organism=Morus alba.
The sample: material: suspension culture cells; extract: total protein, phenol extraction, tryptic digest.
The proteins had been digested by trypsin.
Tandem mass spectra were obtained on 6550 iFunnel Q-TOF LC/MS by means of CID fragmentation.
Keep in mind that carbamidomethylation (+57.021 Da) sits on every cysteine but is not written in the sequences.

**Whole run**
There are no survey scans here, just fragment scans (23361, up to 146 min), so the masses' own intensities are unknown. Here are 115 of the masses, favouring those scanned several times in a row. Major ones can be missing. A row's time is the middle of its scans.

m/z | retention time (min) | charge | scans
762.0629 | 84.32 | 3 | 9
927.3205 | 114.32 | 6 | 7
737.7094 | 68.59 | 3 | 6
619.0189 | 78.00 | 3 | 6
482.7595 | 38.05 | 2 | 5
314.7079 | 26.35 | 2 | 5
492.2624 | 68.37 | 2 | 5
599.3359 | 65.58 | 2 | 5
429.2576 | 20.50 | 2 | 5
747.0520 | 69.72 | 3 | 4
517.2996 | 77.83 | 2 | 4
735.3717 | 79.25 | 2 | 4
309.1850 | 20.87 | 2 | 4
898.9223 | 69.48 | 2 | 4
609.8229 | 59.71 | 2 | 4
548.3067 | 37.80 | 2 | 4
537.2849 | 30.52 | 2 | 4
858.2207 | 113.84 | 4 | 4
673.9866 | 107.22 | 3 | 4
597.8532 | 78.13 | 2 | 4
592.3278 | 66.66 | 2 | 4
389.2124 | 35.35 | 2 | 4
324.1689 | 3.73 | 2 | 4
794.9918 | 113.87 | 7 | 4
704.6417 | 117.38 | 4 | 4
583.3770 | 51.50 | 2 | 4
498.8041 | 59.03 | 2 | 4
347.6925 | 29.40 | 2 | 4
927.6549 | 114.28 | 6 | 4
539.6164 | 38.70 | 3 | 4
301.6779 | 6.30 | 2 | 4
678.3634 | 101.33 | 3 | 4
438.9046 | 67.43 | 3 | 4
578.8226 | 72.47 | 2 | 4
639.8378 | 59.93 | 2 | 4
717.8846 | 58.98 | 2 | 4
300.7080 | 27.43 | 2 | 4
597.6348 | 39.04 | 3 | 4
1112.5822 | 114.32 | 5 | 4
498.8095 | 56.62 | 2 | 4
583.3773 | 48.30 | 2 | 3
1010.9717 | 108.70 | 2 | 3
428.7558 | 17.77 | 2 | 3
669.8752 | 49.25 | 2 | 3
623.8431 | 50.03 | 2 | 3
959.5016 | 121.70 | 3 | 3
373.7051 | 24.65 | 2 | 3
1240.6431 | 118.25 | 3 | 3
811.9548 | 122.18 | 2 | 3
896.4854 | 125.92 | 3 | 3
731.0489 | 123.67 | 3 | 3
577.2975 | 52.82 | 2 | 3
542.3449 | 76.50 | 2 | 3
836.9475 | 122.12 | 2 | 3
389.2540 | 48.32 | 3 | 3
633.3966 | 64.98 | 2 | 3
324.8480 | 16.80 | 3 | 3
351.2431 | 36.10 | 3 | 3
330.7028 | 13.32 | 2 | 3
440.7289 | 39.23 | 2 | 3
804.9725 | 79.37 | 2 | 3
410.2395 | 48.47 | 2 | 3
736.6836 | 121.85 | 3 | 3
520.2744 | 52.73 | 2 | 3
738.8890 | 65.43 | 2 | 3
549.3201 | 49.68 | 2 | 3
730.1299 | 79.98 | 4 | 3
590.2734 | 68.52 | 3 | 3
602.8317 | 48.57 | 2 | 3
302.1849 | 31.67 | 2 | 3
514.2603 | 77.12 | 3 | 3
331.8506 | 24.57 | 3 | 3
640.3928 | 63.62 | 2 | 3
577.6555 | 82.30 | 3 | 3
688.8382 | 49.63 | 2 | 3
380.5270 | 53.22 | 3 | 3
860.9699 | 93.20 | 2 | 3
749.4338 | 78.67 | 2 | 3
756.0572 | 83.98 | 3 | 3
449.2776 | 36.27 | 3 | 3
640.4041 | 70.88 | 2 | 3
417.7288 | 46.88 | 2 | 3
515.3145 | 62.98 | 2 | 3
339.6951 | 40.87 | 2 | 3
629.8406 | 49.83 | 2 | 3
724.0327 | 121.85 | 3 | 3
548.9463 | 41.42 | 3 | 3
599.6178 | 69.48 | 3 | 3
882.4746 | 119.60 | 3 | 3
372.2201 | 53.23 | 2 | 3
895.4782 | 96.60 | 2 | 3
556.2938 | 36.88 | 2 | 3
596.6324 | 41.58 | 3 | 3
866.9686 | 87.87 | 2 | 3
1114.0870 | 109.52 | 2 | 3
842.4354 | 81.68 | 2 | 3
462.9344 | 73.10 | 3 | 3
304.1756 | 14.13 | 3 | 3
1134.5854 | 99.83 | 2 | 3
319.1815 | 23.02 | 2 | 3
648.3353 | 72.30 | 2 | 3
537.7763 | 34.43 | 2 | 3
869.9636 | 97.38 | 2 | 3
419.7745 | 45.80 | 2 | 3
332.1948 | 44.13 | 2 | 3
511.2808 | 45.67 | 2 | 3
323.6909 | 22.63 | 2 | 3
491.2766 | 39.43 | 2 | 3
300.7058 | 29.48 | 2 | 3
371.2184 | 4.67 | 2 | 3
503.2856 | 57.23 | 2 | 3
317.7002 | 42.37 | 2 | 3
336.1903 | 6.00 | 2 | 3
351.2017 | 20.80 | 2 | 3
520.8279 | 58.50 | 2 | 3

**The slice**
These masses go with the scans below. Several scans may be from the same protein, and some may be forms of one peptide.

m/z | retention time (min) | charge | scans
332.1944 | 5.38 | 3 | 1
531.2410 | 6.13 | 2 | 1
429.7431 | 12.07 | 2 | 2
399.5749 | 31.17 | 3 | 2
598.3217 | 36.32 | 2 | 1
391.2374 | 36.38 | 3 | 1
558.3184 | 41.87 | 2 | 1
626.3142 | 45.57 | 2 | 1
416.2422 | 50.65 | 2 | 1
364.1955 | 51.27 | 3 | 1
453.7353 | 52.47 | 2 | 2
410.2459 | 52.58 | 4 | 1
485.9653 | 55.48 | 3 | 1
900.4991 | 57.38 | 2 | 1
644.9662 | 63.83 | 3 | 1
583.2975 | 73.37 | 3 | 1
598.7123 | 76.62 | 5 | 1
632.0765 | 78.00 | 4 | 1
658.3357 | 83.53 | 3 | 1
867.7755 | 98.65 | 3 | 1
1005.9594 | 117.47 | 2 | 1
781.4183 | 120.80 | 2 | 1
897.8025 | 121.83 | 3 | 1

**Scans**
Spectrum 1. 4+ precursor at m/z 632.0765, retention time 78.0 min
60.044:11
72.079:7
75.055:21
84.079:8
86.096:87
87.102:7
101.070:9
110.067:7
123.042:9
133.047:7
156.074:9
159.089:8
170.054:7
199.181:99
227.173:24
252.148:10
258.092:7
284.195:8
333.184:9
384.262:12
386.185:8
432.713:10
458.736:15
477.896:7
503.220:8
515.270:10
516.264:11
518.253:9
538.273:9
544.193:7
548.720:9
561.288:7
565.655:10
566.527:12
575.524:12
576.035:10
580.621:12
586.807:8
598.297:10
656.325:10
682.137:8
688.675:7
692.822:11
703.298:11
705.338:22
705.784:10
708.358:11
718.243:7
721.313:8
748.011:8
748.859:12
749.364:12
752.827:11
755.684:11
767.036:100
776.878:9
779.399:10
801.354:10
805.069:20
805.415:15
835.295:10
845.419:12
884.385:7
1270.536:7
Putative peptide: LIGQFNYHHTIGDIHAFIDASR, probability 90%
Source protein: UBA and UBX domain-containing protein (L484_014152, W9RY20, Morus notabilis)
Annotated peaks: immonium S at 60.04, immonium L/I at 86.10, immonium Q at 101.07, a2 at 199.18, b2 at 227.17, b3 at 284.20, y3 at 333.18, y8^2 at 458.74, y9^2 at 515.27, y14^3 at 518.25, y5 at 561.29, y20^4 at 575.52, y17^3 at 656.33, y18^3 at 705.34, y6 at 708.36, y19^3 at 748.01, b13^2 at 748.86, b13^2 iso1 at 749.36, y20^3 at 767.04, y14^2 at 776.88, y7 at 779.40, b14^2 at 805.42, y15^2 at 845.42

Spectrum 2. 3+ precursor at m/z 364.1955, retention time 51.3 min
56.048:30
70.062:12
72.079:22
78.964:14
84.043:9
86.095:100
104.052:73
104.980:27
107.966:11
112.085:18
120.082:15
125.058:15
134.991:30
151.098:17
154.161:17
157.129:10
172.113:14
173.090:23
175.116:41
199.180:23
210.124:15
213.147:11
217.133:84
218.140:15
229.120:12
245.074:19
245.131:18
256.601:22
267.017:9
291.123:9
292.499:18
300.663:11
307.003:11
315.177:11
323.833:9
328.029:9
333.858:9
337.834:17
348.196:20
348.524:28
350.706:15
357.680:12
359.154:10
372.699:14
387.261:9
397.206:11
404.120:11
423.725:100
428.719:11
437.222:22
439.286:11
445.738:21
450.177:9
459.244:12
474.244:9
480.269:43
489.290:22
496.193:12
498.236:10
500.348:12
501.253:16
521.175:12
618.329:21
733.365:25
Putative peptide: MILDEWKR, probability 99%
Source protein: Elongation factor 1-gamma (L484_011642, W9RN06, Morus notabilis)
Annotated peaks: immonium E-18 at 84.04, immonium L/I at 86.10, immonium M at 104.05, immonium R-17 at 112.09, y1 at 175.12, a2 at 217.13, internal DE at 245.07, b2 at 245.13, y4-18^2 at 300.66, y6^2 at 423.73, y7^2 at 480.27, y3 at 489.29, y4 at 618.33, y5 at 733.37

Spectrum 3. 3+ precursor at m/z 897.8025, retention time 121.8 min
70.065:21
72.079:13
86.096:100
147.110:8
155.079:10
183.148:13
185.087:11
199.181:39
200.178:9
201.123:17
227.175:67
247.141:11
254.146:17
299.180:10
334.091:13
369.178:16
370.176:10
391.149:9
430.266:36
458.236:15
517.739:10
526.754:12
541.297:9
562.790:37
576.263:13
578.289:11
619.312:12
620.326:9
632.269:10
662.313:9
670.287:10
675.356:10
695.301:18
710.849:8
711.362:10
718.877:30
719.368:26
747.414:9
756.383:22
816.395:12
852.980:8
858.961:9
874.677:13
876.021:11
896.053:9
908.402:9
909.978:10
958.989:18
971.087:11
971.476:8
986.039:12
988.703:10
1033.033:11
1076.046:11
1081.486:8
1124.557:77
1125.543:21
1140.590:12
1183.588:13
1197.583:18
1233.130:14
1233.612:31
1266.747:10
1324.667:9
Putative peptide: no peptide assigned

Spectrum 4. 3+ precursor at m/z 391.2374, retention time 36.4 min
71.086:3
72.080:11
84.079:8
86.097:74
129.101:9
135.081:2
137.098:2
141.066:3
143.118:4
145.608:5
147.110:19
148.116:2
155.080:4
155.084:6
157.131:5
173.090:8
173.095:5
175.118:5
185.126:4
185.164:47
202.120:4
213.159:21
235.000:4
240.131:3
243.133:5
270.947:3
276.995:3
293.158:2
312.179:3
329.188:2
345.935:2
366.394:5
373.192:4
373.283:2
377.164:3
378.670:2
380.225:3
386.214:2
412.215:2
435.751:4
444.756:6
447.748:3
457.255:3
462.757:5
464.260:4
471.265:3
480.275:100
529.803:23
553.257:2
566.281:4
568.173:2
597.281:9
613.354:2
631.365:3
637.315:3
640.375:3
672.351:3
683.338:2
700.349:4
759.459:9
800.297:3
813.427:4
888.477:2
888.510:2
Putative peptide: LVAEKEELLK, probability 99%
Source protein: Mitochondrial pyruvate carrier (L484_012453, W9R8X9, Morus notabilis)
Annotated peaks: immonium V at 72.08, immonium L/I at 86.10, y1-18 at 129.10, y1 at 147.11, a2 at 185.16, b2 at 213.16, internal EL at 243.13, y3 at 373.28, y7-18^2 at 435.75, y7^2 at 444.76, b8-18^2 at 447.75, y8-18^2 at 471.27, y8^2 at 480.28, y9^2 at 529.80, y5-18 at 613.35, y5 at 631.37, y6 at 759.46, y7 at 888.51

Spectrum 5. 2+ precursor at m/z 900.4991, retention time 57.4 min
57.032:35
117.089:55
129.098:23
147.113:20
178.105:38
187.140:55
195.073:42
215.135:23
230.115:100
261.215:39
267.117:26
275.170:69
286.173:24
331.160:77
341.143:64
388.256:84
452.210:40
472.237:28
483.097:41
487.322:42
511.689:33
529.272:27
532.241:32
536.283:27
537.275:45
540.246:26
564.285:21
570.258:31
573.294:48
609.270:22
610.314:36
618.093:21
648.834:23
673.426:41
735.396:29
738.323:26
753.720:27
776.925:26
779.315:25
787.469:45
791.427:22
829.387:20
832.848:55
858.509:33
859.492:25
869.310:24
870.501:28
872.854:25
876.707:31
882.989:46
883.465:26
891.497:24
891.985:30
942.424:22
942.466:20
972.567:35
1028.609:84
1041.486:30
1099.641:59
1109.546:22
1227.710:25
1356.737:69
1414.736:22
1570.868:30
Putative peptide: TQTIEQAGLANSVVIQK, probability 99%
Source protein: UBA and UBX domain-containing protein (L484_014152, W9RY20, Morus notabilis)
Annotated peaks: y1 at 147.11, b2 at 230.12, y2 at 275.17, b3 at 331.16, y3 at 388.26, y4 at 487.32, b5 at 573.29, y6 at 673.43, y15-18^2 at 776.93, y7 at 787.47, y8 at 858.51, prec-18^2 at 891.50, prec-17^2 at 891.99, y10 at 1028.61, y11 at 1099.64, b11-18 at 1109.55, y12 at 1227.71, y13 at 1356.74, y15 at 1570.87

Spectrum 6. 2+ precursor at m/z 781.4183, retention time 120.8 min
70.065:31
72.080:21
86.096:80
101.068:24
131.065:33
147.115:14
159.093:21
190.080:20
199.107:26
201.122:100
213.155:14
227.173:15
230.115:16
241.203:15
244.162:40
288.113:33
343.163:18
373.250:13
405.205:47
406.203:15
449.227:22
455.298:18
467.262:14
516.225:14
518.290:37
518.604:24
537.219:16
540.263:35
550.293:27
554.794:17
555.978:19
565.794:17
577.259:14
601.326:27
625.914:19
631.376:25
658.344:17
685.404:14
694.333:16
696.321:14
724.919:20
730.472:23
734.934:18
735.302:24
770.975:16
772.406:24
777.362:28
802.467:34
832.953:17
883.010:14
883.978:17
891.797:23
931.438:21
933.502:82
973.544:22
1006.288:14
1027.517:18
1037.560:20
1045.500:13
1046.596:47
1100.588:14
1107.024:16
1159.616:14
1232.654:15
Putative peptide: DLTDALMK[Carbamyl]ILTER, probability 90%
Source protein: Actin-7 (L484_007901, W9REV6, Morus notabilis)
Annotated peaks: immonium L/I at 86.10, a2 at 201.12, y3 at 405.21, y7^2 at 467.26, b5 at 516.23, y4 at 518.29, y5 at 631.38, y11-18^2 at 658.34, prec-18^2 at 772.41, y6 at 802.47, b8 at 931.44, y7 at 933.50, b9-17 at 1027.52, y8 at 1046.60, y9-17 at 1100.59, y10 at 1232.65

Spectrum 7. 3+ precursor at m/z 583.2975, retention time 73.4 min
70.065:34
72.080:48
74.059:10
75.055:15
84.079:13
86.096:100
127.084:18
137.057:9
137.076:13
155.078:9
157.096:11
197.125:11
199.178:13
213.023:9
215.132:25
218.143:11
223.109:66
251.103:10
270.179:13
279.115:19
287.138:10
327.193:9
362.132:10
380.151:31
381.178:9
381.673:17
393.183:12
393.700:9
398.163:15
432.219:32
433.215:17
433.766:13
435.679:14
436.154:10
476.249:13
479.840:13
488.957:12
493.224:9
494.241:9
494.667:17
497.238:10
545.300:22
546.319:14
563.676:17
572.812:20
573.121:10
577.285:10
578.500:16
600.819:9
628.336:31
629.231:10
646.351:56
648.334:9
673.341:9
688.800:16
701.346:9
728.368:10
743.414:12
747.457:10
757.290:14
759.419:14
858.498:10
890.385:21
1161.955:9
Putative peptide: SYELPDGQVITIGAER, probability 90%
Source protein: a variant or close relative of Actin-7 (L484_007901, W9REV6, Morus notabilis)
Annotated peaks: immonium P at 70.07, immonium V at 72.08, immonium T at 74.06, immonium L/I at 86.10, a2 at 223.11, b2 at 251.10, y2-17 at 287.14, b3-18 at 362.13, b3 at 380.15, internal PDGQ at 398.16, y4 at 432.22, b4 at 493.22, internal PDGQV at 497.24, y5 at 545.30, prec-18^3 at 577.29, y12^2 at 628.34, y6 at 646.35, y8 at 858.50, b8 at 890.39

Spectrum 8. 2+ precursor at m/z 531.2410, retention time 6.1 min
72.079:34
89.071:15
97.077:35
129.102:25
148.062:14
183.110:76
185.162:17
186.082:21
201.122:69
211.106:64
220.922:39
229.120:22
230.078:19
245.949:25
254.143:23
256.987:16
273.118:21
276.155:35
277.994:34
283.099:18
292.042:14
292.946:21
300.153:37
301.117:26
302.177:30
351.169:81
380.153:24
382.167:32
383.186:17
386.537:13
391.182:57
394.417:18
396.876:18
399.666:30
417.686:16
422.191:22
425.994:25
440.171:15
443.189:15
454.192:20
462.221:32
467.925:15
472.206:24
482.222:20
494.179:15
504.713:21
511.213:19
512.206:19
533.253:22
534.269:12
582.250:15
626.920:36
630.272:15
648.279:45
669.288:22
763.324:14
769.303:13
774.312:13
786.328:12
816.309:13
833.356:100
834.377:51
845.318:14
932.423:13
Putative peptide: EVANDAADKE, probability 99%
Source protein: Mitochondrial pyruvate carrier (L484_012453, W9R8X9, Morus notabilis)
Annotated peaks: immonium V at 72.08, y1 at 148.06, a2 at 201.12, b2-18 at 211.11, b2 at 229.12, y2 at 276.16, b3 at 300.15, internal AND at 301.12, y3 at 391.18, y4 at 462.22, b5-18 at 511.21, b5-17 at 512.21, y5 at 533.25, b6-18 at 582.25, y6-18 at 630.27, y6 at 648.28, b8-17 at 769.30, b8 at 786.33, y8 at 833.36, y9 at 932.42

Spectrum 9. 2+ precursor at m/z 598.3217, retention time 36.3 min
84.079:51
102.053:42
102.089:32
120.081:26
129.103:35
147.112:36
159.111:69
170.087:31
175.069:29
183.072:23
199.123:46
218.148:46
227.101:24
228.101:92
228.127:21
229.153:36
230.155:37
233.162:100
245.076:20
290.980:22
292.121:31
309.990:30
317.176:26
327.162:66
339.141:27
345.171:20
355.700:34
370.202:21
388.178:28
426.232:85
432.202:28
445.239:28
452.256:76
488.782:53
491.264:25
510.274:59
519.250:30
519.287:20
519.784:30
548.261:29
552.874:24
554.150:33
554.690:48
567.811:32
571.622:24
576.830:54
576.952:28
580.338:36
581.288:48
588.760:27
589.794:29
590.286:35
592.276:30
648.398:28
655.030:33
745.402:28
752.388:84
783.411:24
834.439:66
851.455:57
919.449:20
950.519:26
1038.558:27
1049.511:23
Putative peptide: ASSVVK[Carbamyl]ESFAK, probability 90%
Source protein: Mitochondrial pyruvate carrier (L484_012453, W9R8X9, Morus notabilis)
Annotated peaks: immonium K-17 at 84.08, immonium E at 102.05, immonium F at 120.08, y1 at 147.11, y2 at 218.15, b4-18 at 327.16, b4 at 345.17, internal K[Carbamyl]ES at 388.18, y7^2 at 426.23, y9-18^2 at 510.27, y5 at 581.29, y6 at 752.39, y7 at 851.46, y8 at 950.52, b10 at 1049.51

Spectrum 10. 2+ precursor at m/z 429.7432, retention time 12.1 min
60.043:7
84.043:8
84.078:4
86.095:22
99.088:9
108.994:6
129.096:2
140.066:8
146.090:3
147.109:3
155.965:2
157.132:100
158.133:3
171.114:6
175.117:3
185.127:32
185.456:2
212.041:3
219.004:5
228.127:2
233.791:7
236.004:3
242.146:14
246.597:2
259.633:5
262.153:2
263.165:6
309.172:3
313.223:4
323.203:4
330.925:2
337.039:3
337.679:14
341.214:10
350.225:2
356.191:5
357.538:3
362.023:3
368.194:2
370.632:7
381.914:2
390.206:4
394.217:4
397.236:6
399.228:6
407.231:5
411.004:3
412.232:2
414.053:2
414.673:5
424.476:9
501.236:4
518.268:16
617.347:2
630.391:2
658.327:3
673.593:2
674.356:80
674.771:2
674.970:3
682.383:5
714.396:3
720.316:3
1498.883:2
Putative peptide: AIGVQQSR, probability 99%
Source protein: Cyclin-dependent kinases regulatory subunit (L484_011765, W9SEA3, Morus notabilis)
Annotated peaks: immonium S at 60.04, immonium Q-17 at 84.04, immonium L/I at 86.10, a2 at 157.13, a2 iso1 at 158.13, y1 at 175.12, b2 at 185.13, b3 at 242.15, y4^2 at 259.63, y2 at 262.15, y5^2 at 309.17, b4-18 at 323.20, y6^2 at 337.68, b4 at 341.21, internal VQQ at 356.19, y3 at 390.21, y7^2 at 394.22, y4-17 at 501.24, y4 at 518.27, y5 at 617.35, y6 at 674.36

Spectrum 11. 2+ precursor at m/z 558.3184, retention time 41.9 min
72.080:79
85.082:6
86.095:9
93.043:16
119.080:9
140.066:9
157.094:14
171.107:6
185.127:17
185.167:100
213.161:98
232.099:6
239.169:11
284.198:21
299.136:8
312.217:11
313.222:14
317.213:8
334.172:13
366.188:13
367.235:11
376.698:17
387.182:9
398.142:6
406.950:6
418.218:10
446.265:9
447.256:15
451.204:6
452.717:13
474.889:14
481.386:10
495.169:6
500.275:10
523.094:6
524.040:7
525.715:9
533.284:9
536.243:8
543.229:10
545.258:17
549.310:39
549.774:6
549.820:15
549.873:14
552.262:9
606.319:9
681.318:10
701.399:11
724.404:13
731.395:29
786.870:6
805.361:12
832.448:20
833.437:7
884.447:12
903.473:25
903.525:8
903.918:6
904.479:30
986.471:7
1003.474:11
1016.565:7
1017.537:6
Putative peptide: VLATPTTDLGK, probability 99%
Source protein: a variant or close relative of 26S proteasome non-ATPase regulatory subunit 4 homolog (L484_026664, W9T0R3, Morus notabilis)
Annotated peaks: immonium V at 72.08, immonium L/I at 86.10, internal LA at 185.13, a2 at 185.17, b2 at 213.16, b3 at 284.20, y3 at 317.21, b4-18 at 367.24, y10-17^2 at 500.28, y5 at 533.28, prec-18^2 at 549.31, y7 at 731.40, y8 at 832.45, y9 at 903.47, y10 at 1016.57

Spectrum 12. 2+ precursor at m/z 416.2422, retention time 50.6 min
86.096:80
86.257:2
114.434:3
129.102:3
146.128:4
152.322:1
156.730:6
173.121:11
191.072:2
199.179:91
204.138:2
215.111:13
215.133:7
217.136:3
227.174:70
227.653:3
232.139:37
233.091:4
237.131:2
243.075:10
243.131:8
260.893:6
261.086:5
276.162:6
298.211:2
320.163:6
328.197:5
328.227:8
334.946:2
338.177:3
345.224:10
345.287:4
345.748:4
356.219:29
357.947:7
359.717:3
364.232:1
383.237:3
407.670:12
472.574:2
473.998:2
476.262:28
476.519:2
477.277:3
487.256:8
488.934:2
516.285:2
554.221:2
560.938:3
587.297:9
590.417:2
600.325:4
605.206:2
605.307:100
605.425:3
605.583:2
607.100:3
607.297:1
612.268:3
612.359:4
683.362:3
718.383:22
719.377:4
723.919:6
Putative peptide: LLEMIGR, probability 98%
Source protein: 26S proteasome non-ATPase regulatory subunit 4 homolog (L484_026664, W9T0R3, Morus notabilis)
Annotated peaks: immonium L/I at 86.10, a2 at 199.18, y2-17 at 215.11, b2 at 227.17, y2 at 232.14, internal LE at 243.13, y3-17 at 328.20, y3 at 345.22, b3 at 356.22, y4 at 476.26, b4 at 487.26, y5-18 at 587.30, y5 at 605.31, y6 at 718.38

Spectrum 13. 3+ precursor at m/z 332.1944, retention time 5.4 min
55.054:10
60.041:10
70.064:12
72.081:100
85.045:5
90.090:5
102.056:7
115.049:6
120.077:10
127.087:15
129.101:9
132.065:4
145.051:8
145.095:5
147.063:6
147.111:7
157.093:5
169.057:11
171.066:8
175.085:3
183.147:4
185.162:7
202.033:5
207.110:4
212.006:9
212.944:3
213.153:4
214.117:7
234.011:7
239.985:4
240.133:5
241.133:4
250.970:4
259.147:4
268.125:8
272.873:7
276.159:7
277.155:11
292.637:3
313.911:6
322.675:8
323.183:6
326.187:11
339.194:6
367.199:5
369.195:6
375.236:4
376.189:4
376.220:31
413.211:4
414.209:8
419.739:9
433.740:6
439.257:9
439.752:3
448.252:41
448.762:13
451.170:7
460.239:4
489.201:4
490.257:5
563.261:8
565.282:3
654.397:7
Putative peptide: VGSPIKHEK, probability 99%
Source protein: 26S proteasome non-ATPase regulatory subunit 4 homolog (L484_026664, W9T0R3, Morus notabilis)
Annotated peaks: immonium P at 70.06, immonium V at 72.08, a2 at 129.10, y1 at 147.11, b2 at 157.09, y3^2 at 207.11, y2 at 276.16, prec-18^3 at 326.19, y6^2 at 376.22, y3 at 413.21, y7^2 at 419.74, y8-18^2 at 439.26, y8^2 at 448.25, y5 at 654.40

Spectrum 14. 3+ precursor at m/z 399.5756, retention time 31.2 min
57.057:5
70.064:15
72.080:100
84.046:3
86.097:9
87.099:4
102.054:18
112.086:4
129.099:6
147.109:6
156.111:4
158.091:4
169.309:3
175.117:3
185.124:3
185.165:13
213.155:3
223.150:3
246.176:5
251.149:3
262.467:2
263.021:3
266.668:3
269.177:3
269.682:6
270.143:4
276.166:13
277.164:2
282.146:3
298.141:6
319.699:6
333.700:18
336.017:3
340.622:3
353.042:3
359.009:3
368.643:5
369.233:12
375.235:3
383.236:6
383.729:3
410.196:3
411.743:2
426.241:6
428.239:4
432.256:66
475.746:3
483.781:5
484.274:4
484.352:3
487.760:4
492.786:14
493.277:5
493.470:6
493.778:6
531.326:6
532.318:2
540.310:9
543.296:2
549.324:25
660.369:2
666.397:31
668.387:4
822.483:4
Putative peptide: VIRPAEVGVTR, probability 99%
Source protein: Mitochondrial pyruvate carrier (L484_012453, W9R8X9, Morus notabilis)
Annotated peaks: immonium P at 70.06, immonium V at 72.08, immonium L/I at 86.10, immonium E at 102.05, immonium R-17 at 112.09, y1-17 at 158.09, y1 at 175.12, a2 at 185.17, b5^2 at 269.18, y2 at 276.17, internal PAE at 298.14, b6^2 at 333.70, y3 at 375.24, b7^2 at 383.24, b8^2 at 411.74, y4 at 432.26, y9-18^2 at 483.78, y9-17^2 at 484.27, y9^2 at 492.79, y5 at 531.33, y10^2 at 549.32, y6 at 660.37, b6 at 666.40, b8 at 822.48

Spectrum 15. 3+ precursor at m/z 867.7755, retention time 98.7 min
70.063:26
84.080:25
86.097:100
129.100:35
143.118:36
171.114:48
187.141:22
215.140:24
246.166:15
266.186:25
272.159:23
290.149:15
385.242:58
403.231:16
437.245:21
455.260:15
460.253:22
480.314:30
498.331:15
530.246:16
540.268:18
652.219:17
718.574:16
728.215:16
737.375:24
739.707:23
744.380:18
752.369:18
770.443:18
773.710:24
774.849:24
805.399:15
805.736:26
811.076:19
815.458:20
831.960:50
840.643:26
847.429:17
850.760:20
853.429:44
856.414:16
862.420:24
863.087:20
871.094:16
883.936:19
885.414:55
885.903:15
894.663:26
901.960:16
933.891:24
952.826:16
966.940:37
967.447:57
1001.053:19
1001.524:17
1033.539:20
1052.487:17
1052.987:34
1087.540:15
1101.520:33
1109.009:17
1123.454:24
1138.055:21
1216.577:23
Putative peptide: GILTLK[Carbamyl]YPIEHGIVSNWDDMEK, probability 40%
Source protein: Actin-7 (L484_007901, W9REV6, Morus notabilis), if the peptide is right
Annotated peaks: immonium P at 70.06, immonium K-17 at 84.08, immonium L/I at 86.10, y1-18 at 129.10, a2 at 143.12, b2 at 171.11, b3-18 at 266.19, b4 at 385.24, b5-18 at 480.31, b5 at 498.33, b7-17 at 815.46, y15^2 at 885.41, y16^2 at 966.94, y16^2 iso1 at 967.45, y17^2 at 1052.49, y17^2 iso1 at 1052.99, y9 at 1123.45

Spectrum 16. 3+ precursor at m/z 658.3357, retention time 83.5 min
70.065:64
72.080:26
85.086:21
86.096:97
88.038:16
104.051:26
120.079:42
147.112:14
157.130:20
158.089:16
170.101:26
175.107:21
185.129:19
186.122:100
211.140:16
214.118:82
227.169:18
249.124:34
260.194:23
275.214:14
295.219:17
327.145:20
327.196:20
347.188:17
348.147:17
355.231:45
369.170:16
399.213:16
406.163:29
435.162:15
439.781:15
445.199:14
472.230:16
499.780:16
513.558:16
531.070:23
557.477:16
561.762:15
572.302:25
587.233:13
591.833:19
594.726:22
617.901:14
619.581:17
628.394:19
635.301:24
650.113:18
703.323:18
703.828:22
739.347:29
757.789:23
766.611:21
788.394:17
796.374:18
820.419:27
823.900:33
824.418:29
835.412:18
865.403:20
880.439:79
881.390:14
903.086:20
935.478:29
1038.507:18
Putative peptide: NVLAVAVATEYTFPQAEK with a sodium ion in place of a proton (+21.982 Da) (unlocalised), probability 30%
Source protein: 60S acidic ribosomal protein P0 (L484_026391, W9R644, Morus notabilis), if the peptide is right
Annotated peaks: immonium P at 70.07, immonium V at 72.08, immonium L/I at 86.10, immonium F at 120.08, y1 at 147.11, a2 at 186.12, b2 at 214.12, b3 at 327.20, y3 at 347.19, internal LAVA at 355.23, y5 at 572.30, y12^2 at 703.32, y12^2 iso1 at 703.83, y14^2 at 788.39, y7 at 820.42, y15^2 at 823.90, y16^2 at 880.44

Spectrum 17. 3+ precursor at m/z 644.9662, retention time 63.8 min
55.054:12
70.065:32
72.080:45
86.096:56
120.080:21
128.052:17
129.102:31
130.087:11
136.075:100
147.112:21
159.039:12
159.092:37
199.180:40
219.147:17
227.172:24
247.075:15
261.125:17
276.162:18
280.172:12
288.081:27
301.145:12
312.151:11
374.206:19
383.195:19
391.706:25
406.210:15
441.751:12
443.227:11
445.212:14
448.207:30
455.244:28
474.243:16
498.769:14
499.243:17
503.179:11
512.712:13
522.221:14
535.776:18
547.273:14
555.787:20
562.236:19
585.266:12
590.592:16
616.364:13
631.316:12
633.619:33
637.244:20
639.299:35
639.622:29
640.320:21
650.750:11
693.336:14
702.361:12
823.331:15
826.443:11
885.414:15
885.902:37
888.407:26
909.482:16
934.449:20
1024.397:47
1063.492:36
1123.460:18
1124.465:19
Putative peptide: YPIEHGIVSNWDDMEK, probability 99%
Source protein: Actin-7 (L484_007901, W9REV6, Morus notabilis)
Annotated peaks: immonium P at 70.07, immonium V at 72.08, immonium L/I at 86.10, y1-18 at 129.10, y1-17 at 130.09, immonium Y at 136.08, y1 at 147.11, immonium W at 159.09, internal DM at 247.08, b2 at 261.13, b3 at 374.21, b8^2 at 455.24, b9^2 at 498.77, y8^2 at 512.71, y4 at 522.22, b10-17^2 at 547.27, b10^2 at 555.79, y9^2 at 562.24, y5 at 637.24, prec-17^3 at 639.30, b5 at 640.32, y6 at 823.33, y15^2 at 885.41, b8 at 909.48, y8 at 1024.40, y9 at 1123.46, y9 iso1 at 1124.47

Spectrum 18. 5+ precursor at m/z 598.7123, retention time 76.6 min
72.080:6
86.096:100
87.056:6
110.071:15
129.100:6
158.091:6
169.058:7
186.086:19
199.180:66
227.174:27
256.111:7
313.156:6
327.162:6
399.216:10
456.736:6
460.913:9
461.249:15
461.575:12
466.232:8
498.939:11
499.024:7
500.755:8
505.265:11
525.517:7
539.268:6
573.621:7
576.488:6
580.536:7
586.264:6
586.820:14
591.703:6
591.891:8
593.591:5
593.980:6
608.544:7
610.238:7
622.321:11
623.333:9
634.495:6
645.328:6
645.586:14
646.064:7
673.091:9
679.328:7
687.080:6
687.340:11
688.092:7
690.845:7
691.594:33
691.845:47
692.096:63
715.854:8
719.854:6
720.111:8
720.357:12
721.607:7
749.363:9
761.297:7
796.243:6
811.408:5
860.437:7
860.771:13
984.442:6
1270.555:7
Putative peptide: LIGQFNYHHTIGDIHAFIDASRPGGPR, probability 60%
Source protein: UBA and UBX domain-containing protein (L484_014152, W9RY20, Morus notabilis), if the peptide is right
Annotated peaks: immonium L/I at 86.10, immonium N at 87.06, immonium H at 110.07, y1-17 at 158.09, a2 at 199.18, b2 at 227.17, y8^2 at 399.22, y9^2 at 456.74, y13^3 at 460.91, y13^3 iso1 at 461.25, y5-17 at 466.23, y11^2 at 586.82, y12^2 at 622.32

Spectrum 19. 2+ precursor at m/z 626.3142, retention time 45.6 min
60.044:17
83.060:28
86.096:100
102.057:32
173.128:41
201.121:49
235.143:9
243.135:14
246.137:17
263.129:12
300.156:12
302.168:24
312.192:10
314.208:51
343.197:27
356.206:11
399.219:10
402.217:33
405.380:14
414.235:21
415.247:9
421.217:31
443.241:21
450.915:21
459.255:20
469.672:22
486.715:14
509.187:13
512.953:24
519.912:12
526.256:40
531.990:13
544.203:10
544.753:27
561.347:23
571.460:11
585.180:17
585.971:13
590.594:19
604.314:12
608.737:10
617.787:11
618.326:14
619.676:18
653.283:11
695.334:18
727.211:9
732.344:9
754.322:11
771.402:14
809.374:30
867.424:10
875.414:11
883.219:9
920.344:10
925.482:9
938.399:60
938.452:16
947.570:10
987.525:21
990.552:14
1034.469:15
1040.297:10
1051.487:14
Putative peptide: SLLEGVEM[Oxidation]TEK, probability 90%
Source protein: Mitochondrial pyruvate carrier (L484_012453, W9R8X9, Morus notabilis)
Annotated peaks: a1 at 60.04, immonium L/I at 86.10, a2 at 173.13, b2 at 201.12, internal LEG at 300.16, b3 at 314.21, y9^2 at 526.26, prec-17^2 at 617.79, y5 at 653.28, y7 at 809.37, b8 at 875.41, y8 at 938.40, y9-17 at 1034.47, y9 at 1051.49

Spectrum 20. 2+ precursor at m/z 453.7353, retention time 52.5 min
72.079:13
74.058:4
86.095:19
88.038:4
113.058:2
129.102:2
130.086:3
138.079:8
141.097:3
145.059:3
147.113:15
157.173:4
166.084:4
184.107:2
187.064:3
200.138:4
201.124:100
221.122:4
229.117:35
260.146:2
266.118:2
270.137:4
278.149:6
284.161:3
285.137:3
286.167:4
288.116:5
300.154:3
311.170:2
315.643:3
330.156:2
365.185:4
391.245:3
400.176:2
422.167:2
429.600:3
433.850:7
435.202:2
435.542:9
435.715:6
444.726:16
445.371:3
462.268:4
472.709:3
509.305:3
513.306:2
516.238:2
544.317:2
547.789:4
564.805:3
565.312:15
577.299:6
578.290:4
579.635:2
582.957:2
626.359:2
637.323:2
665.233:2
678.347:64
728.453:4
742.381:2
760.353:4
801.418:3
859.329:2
Putative peptide: DLTDALMK, probability 99%
Source protein: Actin-7 (L484_007901, W9REV6, Morus notabilis)
Annotated peaks: immonium L/I at 86.10, a1 at 88.04, y1-18 at 129.10, y1-17 at 130.09, y1 at 147.11, a2 at 201.12, b2 at 229.12, y2 at 278.15, internal TDA at 288.12, internal DAL at 300.15, y3 at 391.25, prec-18^2 at 444.73, y4 at 462.27, b5 at 516.24, y5 at 577.30, y6 at 678.35, b7 at 760.35

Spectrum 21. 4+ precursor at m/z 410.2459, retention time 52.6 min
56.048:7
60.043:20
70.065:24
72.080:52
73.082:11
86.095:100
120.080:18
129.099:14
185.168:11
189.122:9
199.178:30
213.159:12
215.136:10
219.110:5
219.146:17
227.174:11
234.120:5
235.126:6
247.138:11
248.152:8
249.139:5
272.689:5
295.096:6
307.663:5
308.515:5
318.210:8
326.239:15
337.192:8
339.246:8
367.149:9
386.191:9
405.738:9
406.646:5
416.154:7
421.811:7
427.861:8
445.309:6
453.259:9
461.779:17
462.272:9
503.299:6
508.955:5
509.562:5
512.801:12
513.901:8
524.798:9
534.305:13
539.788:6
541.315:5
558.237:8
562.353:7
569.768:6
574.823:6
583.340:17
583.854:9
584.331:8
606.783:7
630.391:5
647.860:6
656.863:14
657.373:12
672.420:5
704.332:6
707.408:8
Putative peptide: none found

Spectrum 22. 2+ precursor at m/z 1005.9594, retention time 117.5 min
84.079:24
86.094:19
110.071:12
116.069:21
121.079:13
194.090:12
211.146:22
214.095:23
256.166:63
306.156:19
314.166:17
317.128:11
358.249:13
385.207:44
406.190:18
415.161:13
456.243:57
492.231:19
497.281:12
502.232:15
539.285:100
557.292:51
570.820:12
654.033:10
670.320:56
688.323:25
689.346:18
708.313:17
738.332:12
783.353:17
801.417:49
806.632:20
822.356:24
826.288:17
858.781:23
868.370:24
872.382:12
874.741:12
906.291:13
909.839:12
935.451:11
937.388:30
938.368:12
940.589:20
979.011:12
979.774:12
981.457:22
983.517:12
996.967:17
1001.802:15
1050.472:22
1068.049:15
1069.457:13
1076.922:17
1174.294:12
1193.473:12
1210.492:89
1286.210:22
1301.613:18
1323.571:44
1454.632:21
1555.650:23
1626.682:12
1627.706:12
Putative peptide: [Carbamyl]-VLEATMICIDNSEWMR, probability 90%
Source protein: 26S proteasome non-ATPase regulatory subunit 4 homolog (L484_026664, W9T0R3, Morus notabilis)
Annotated peaks: immonium L/I at 86.09, b2 at 256.17, y2 at 306.16, b3 at 385.21, b4 at 456.24, y3 at 492.23, internal ICID at 502.23, b5-18 at 539.29, b5 at 557.29, b6-18 at 670.32, b6 at 688.32, y5 at 708.31, b7 at 801.42, y6 at 822.36, y7 at 937.39, prec-18^2 at 996.97, y8 at 1050.47, y9-17 at 1193.47, y9 at 1210.49, y10 at 1323.57, y11 at 1454.63, y12 at 1555.65, y13 at 1626.68

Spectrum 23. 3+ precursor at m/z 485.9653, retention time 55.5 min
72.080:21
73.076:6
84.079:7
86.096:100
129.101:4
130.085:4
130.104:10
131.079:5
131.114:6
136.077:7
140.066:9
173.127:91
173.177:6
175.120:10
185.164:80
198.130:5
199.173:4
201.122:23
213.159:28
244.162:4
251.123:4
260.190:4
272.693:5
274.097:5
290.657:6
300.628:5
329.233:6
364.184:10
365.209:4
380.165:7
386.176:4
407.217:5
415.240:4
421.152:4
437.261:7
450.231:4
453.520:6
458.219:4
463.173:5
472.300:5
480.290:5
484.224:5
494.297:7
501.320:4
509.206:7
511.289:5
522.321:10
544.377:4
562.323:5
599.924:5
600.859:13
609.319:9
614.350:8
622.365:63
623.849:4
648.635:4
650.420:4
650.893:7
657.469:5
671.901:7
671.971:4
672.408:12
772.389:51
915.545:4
Against scan 4, the neutral mass is about 284.18 Da heavier. Recurring here: that scan's b2. Moved by the same mass, divided by the ion's charge: that scan's y3 to 657.47 (y5 here), y5 to 915.55 (y7 here), y8^2 to 622.37 (y10^2 here), y9^2 to 671.90 (y11^2 here).
Putative peptide: LVAEKEELLK[Carbamyl]LK, probability 80%; or LVAEKEELLKLK[Carbamyl], probability 10%
The site of the modification is ambiguous.
Source protein: Mitochondrial pyruvate carrier (L484_012453, W9R8X9, Morus notabilis)
Annotated peaks (best match): immonium V at 72.08, immonium K-17 at 84.08, immonium L/I at 86.10, y1-18 at 129.10, y1-17 at 130.09, a2 at 185.16, b2 at 213.16, y2 at 260.19, y4^2 at 272.69, y5^2 at 329.23, internal AEKE at 458.22, prec-17^3 at 480.29, y8^2 at 522.32, y4 at 544.38, y10^2 at 622.37, y5 at 657.47, y11^2 at 671.90, y7 at 915.55

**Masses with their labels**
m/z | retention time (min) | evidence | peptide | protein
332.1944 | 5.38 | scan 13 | VGSPIKHEK | 26S proteasome non-ATPase regulatory subunit 4 homolog (W9T0R3)
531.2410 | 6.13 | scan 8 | EVANDAADKE | Mitochondrial pyruvate carrier (W9R8X9)
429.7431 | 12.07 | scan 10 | AIGVQQSR | Cyclin-dependent kinases regulatory subunit (W9SEA3)
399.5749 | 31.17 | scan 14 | VIRPAEVGVTR | Mitochondrial pyruvate carrier (W9R8X9)
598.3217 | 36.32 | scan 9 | ASSVVK[Carbamyl]ESFAK | Mitochondrial pyruvate carrier (W9R8X9)
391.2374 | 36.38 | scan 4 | LVAEKEELLK | Mitochondrial pyruvate carrier (W9R8X9)
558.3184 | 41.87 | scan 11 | VLATPTTDLGK | a variant or close relative of 26S proteasome non-ATPase regulatory subunit 4 homolog (W9T0R3)
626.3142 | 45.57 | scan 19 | SLLEGVEM[Oxidation]TEK | Mitochondrial pyruvate carrier (W9R8X9)
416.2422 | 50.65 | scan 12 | LLEMIGR | 26S proteasome non-ATPase regulatory subunit 4 homolog (W9T0R3)
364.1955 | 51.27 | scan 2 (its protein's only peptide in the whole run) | MILDEWKR | Elongation factor 1-gamma (W9RN06) (rests on one peptide)
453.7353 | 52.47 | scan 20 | DLTDALMK | Actin-7 (W9REV6)
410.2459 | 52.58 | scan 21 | unlabelled | -
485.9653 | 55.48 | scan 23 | LVAEKEELLK[Carbamyl]LK (site uncertain) | Mitochondrial pyruvate carrier (W9R8X9)
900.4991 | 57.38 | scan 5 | TQTIEQAGLANSVVIQK | UBA and UBX domain-containing protein (W9RY20)
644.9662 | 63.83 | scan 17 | YPIEHGIVSNWDDMEK | Actin-7 (W9REV6)
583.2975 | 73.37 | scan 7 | SYELPDGQVITIGAER | a variant or close relative of Actin-7 (W9REV6)
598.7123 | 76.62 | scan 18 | LIGQFNYHHTIGDIHAFIDASRPGGPR (uncertain) | UBA and UBX domain-containing protein (W9RY20), if the peptide is right
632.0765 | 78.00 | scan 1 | LIGQFNYHHTIGDIHAFIDASR | UBA and UBX domain-containing protein (W9RY20)
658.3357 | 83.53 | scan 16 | NVLAVAVATEYTFPQAEK with a sodium ion in place of a proton (+21.982 Da) (unlocalised) (only a guess) | 60S acidic ribosomal protein P0 (W9R644), if the peptide is right
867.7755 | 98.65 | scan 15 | GILTLK[Carbamyl]YPIEHGIVSNWDDMEK (only a guess) | Actin-7 (W9REV6), if the peptide is right
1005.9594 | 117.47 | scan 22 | [Carbamyl]-VLEATMICIDNSEWMR | 26S proteasome non-ATPase regulatory subunit 4 homolog (W9T0R3)
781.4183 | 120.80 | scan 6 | DLTDALMK[Carbamyl]ILTER | Actin-7 (W9REV6)
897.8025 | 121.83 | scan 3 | unlabelled | -

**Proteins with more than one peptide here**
- Scans 1 and 5: 2 peptides of UBA and UBX domain-containing protein (L484_014152, W9RY20, Morus notabilis). These scans cover residues 236-257 and 280-296 of its 297 residues. Scan 18 may belong here too.
- Scans 4, 8, 9, 14, 19 and 23: 6 peptides of Mitochondrial pyruvate carrier (L484_012453, W9R8X9, Morus notabilis). These scans cover residues 228-239, 293-303, 319-329 and 385-405 of its 405 residues.
- Scans 6, 7, 17 and 20: 4 peptides of Actin-7 (L484_007901, W9REV6, Morus notabilis) or of its close relatives. Scan 15 may belong here too.
- Scans 11, 12, 13 and 22: 4 peptides of 26S proteasome non-ATPase regulatory subunit 4 homolog (L484_026664, W9T0R3, Morus notabilis) or of its close relatives.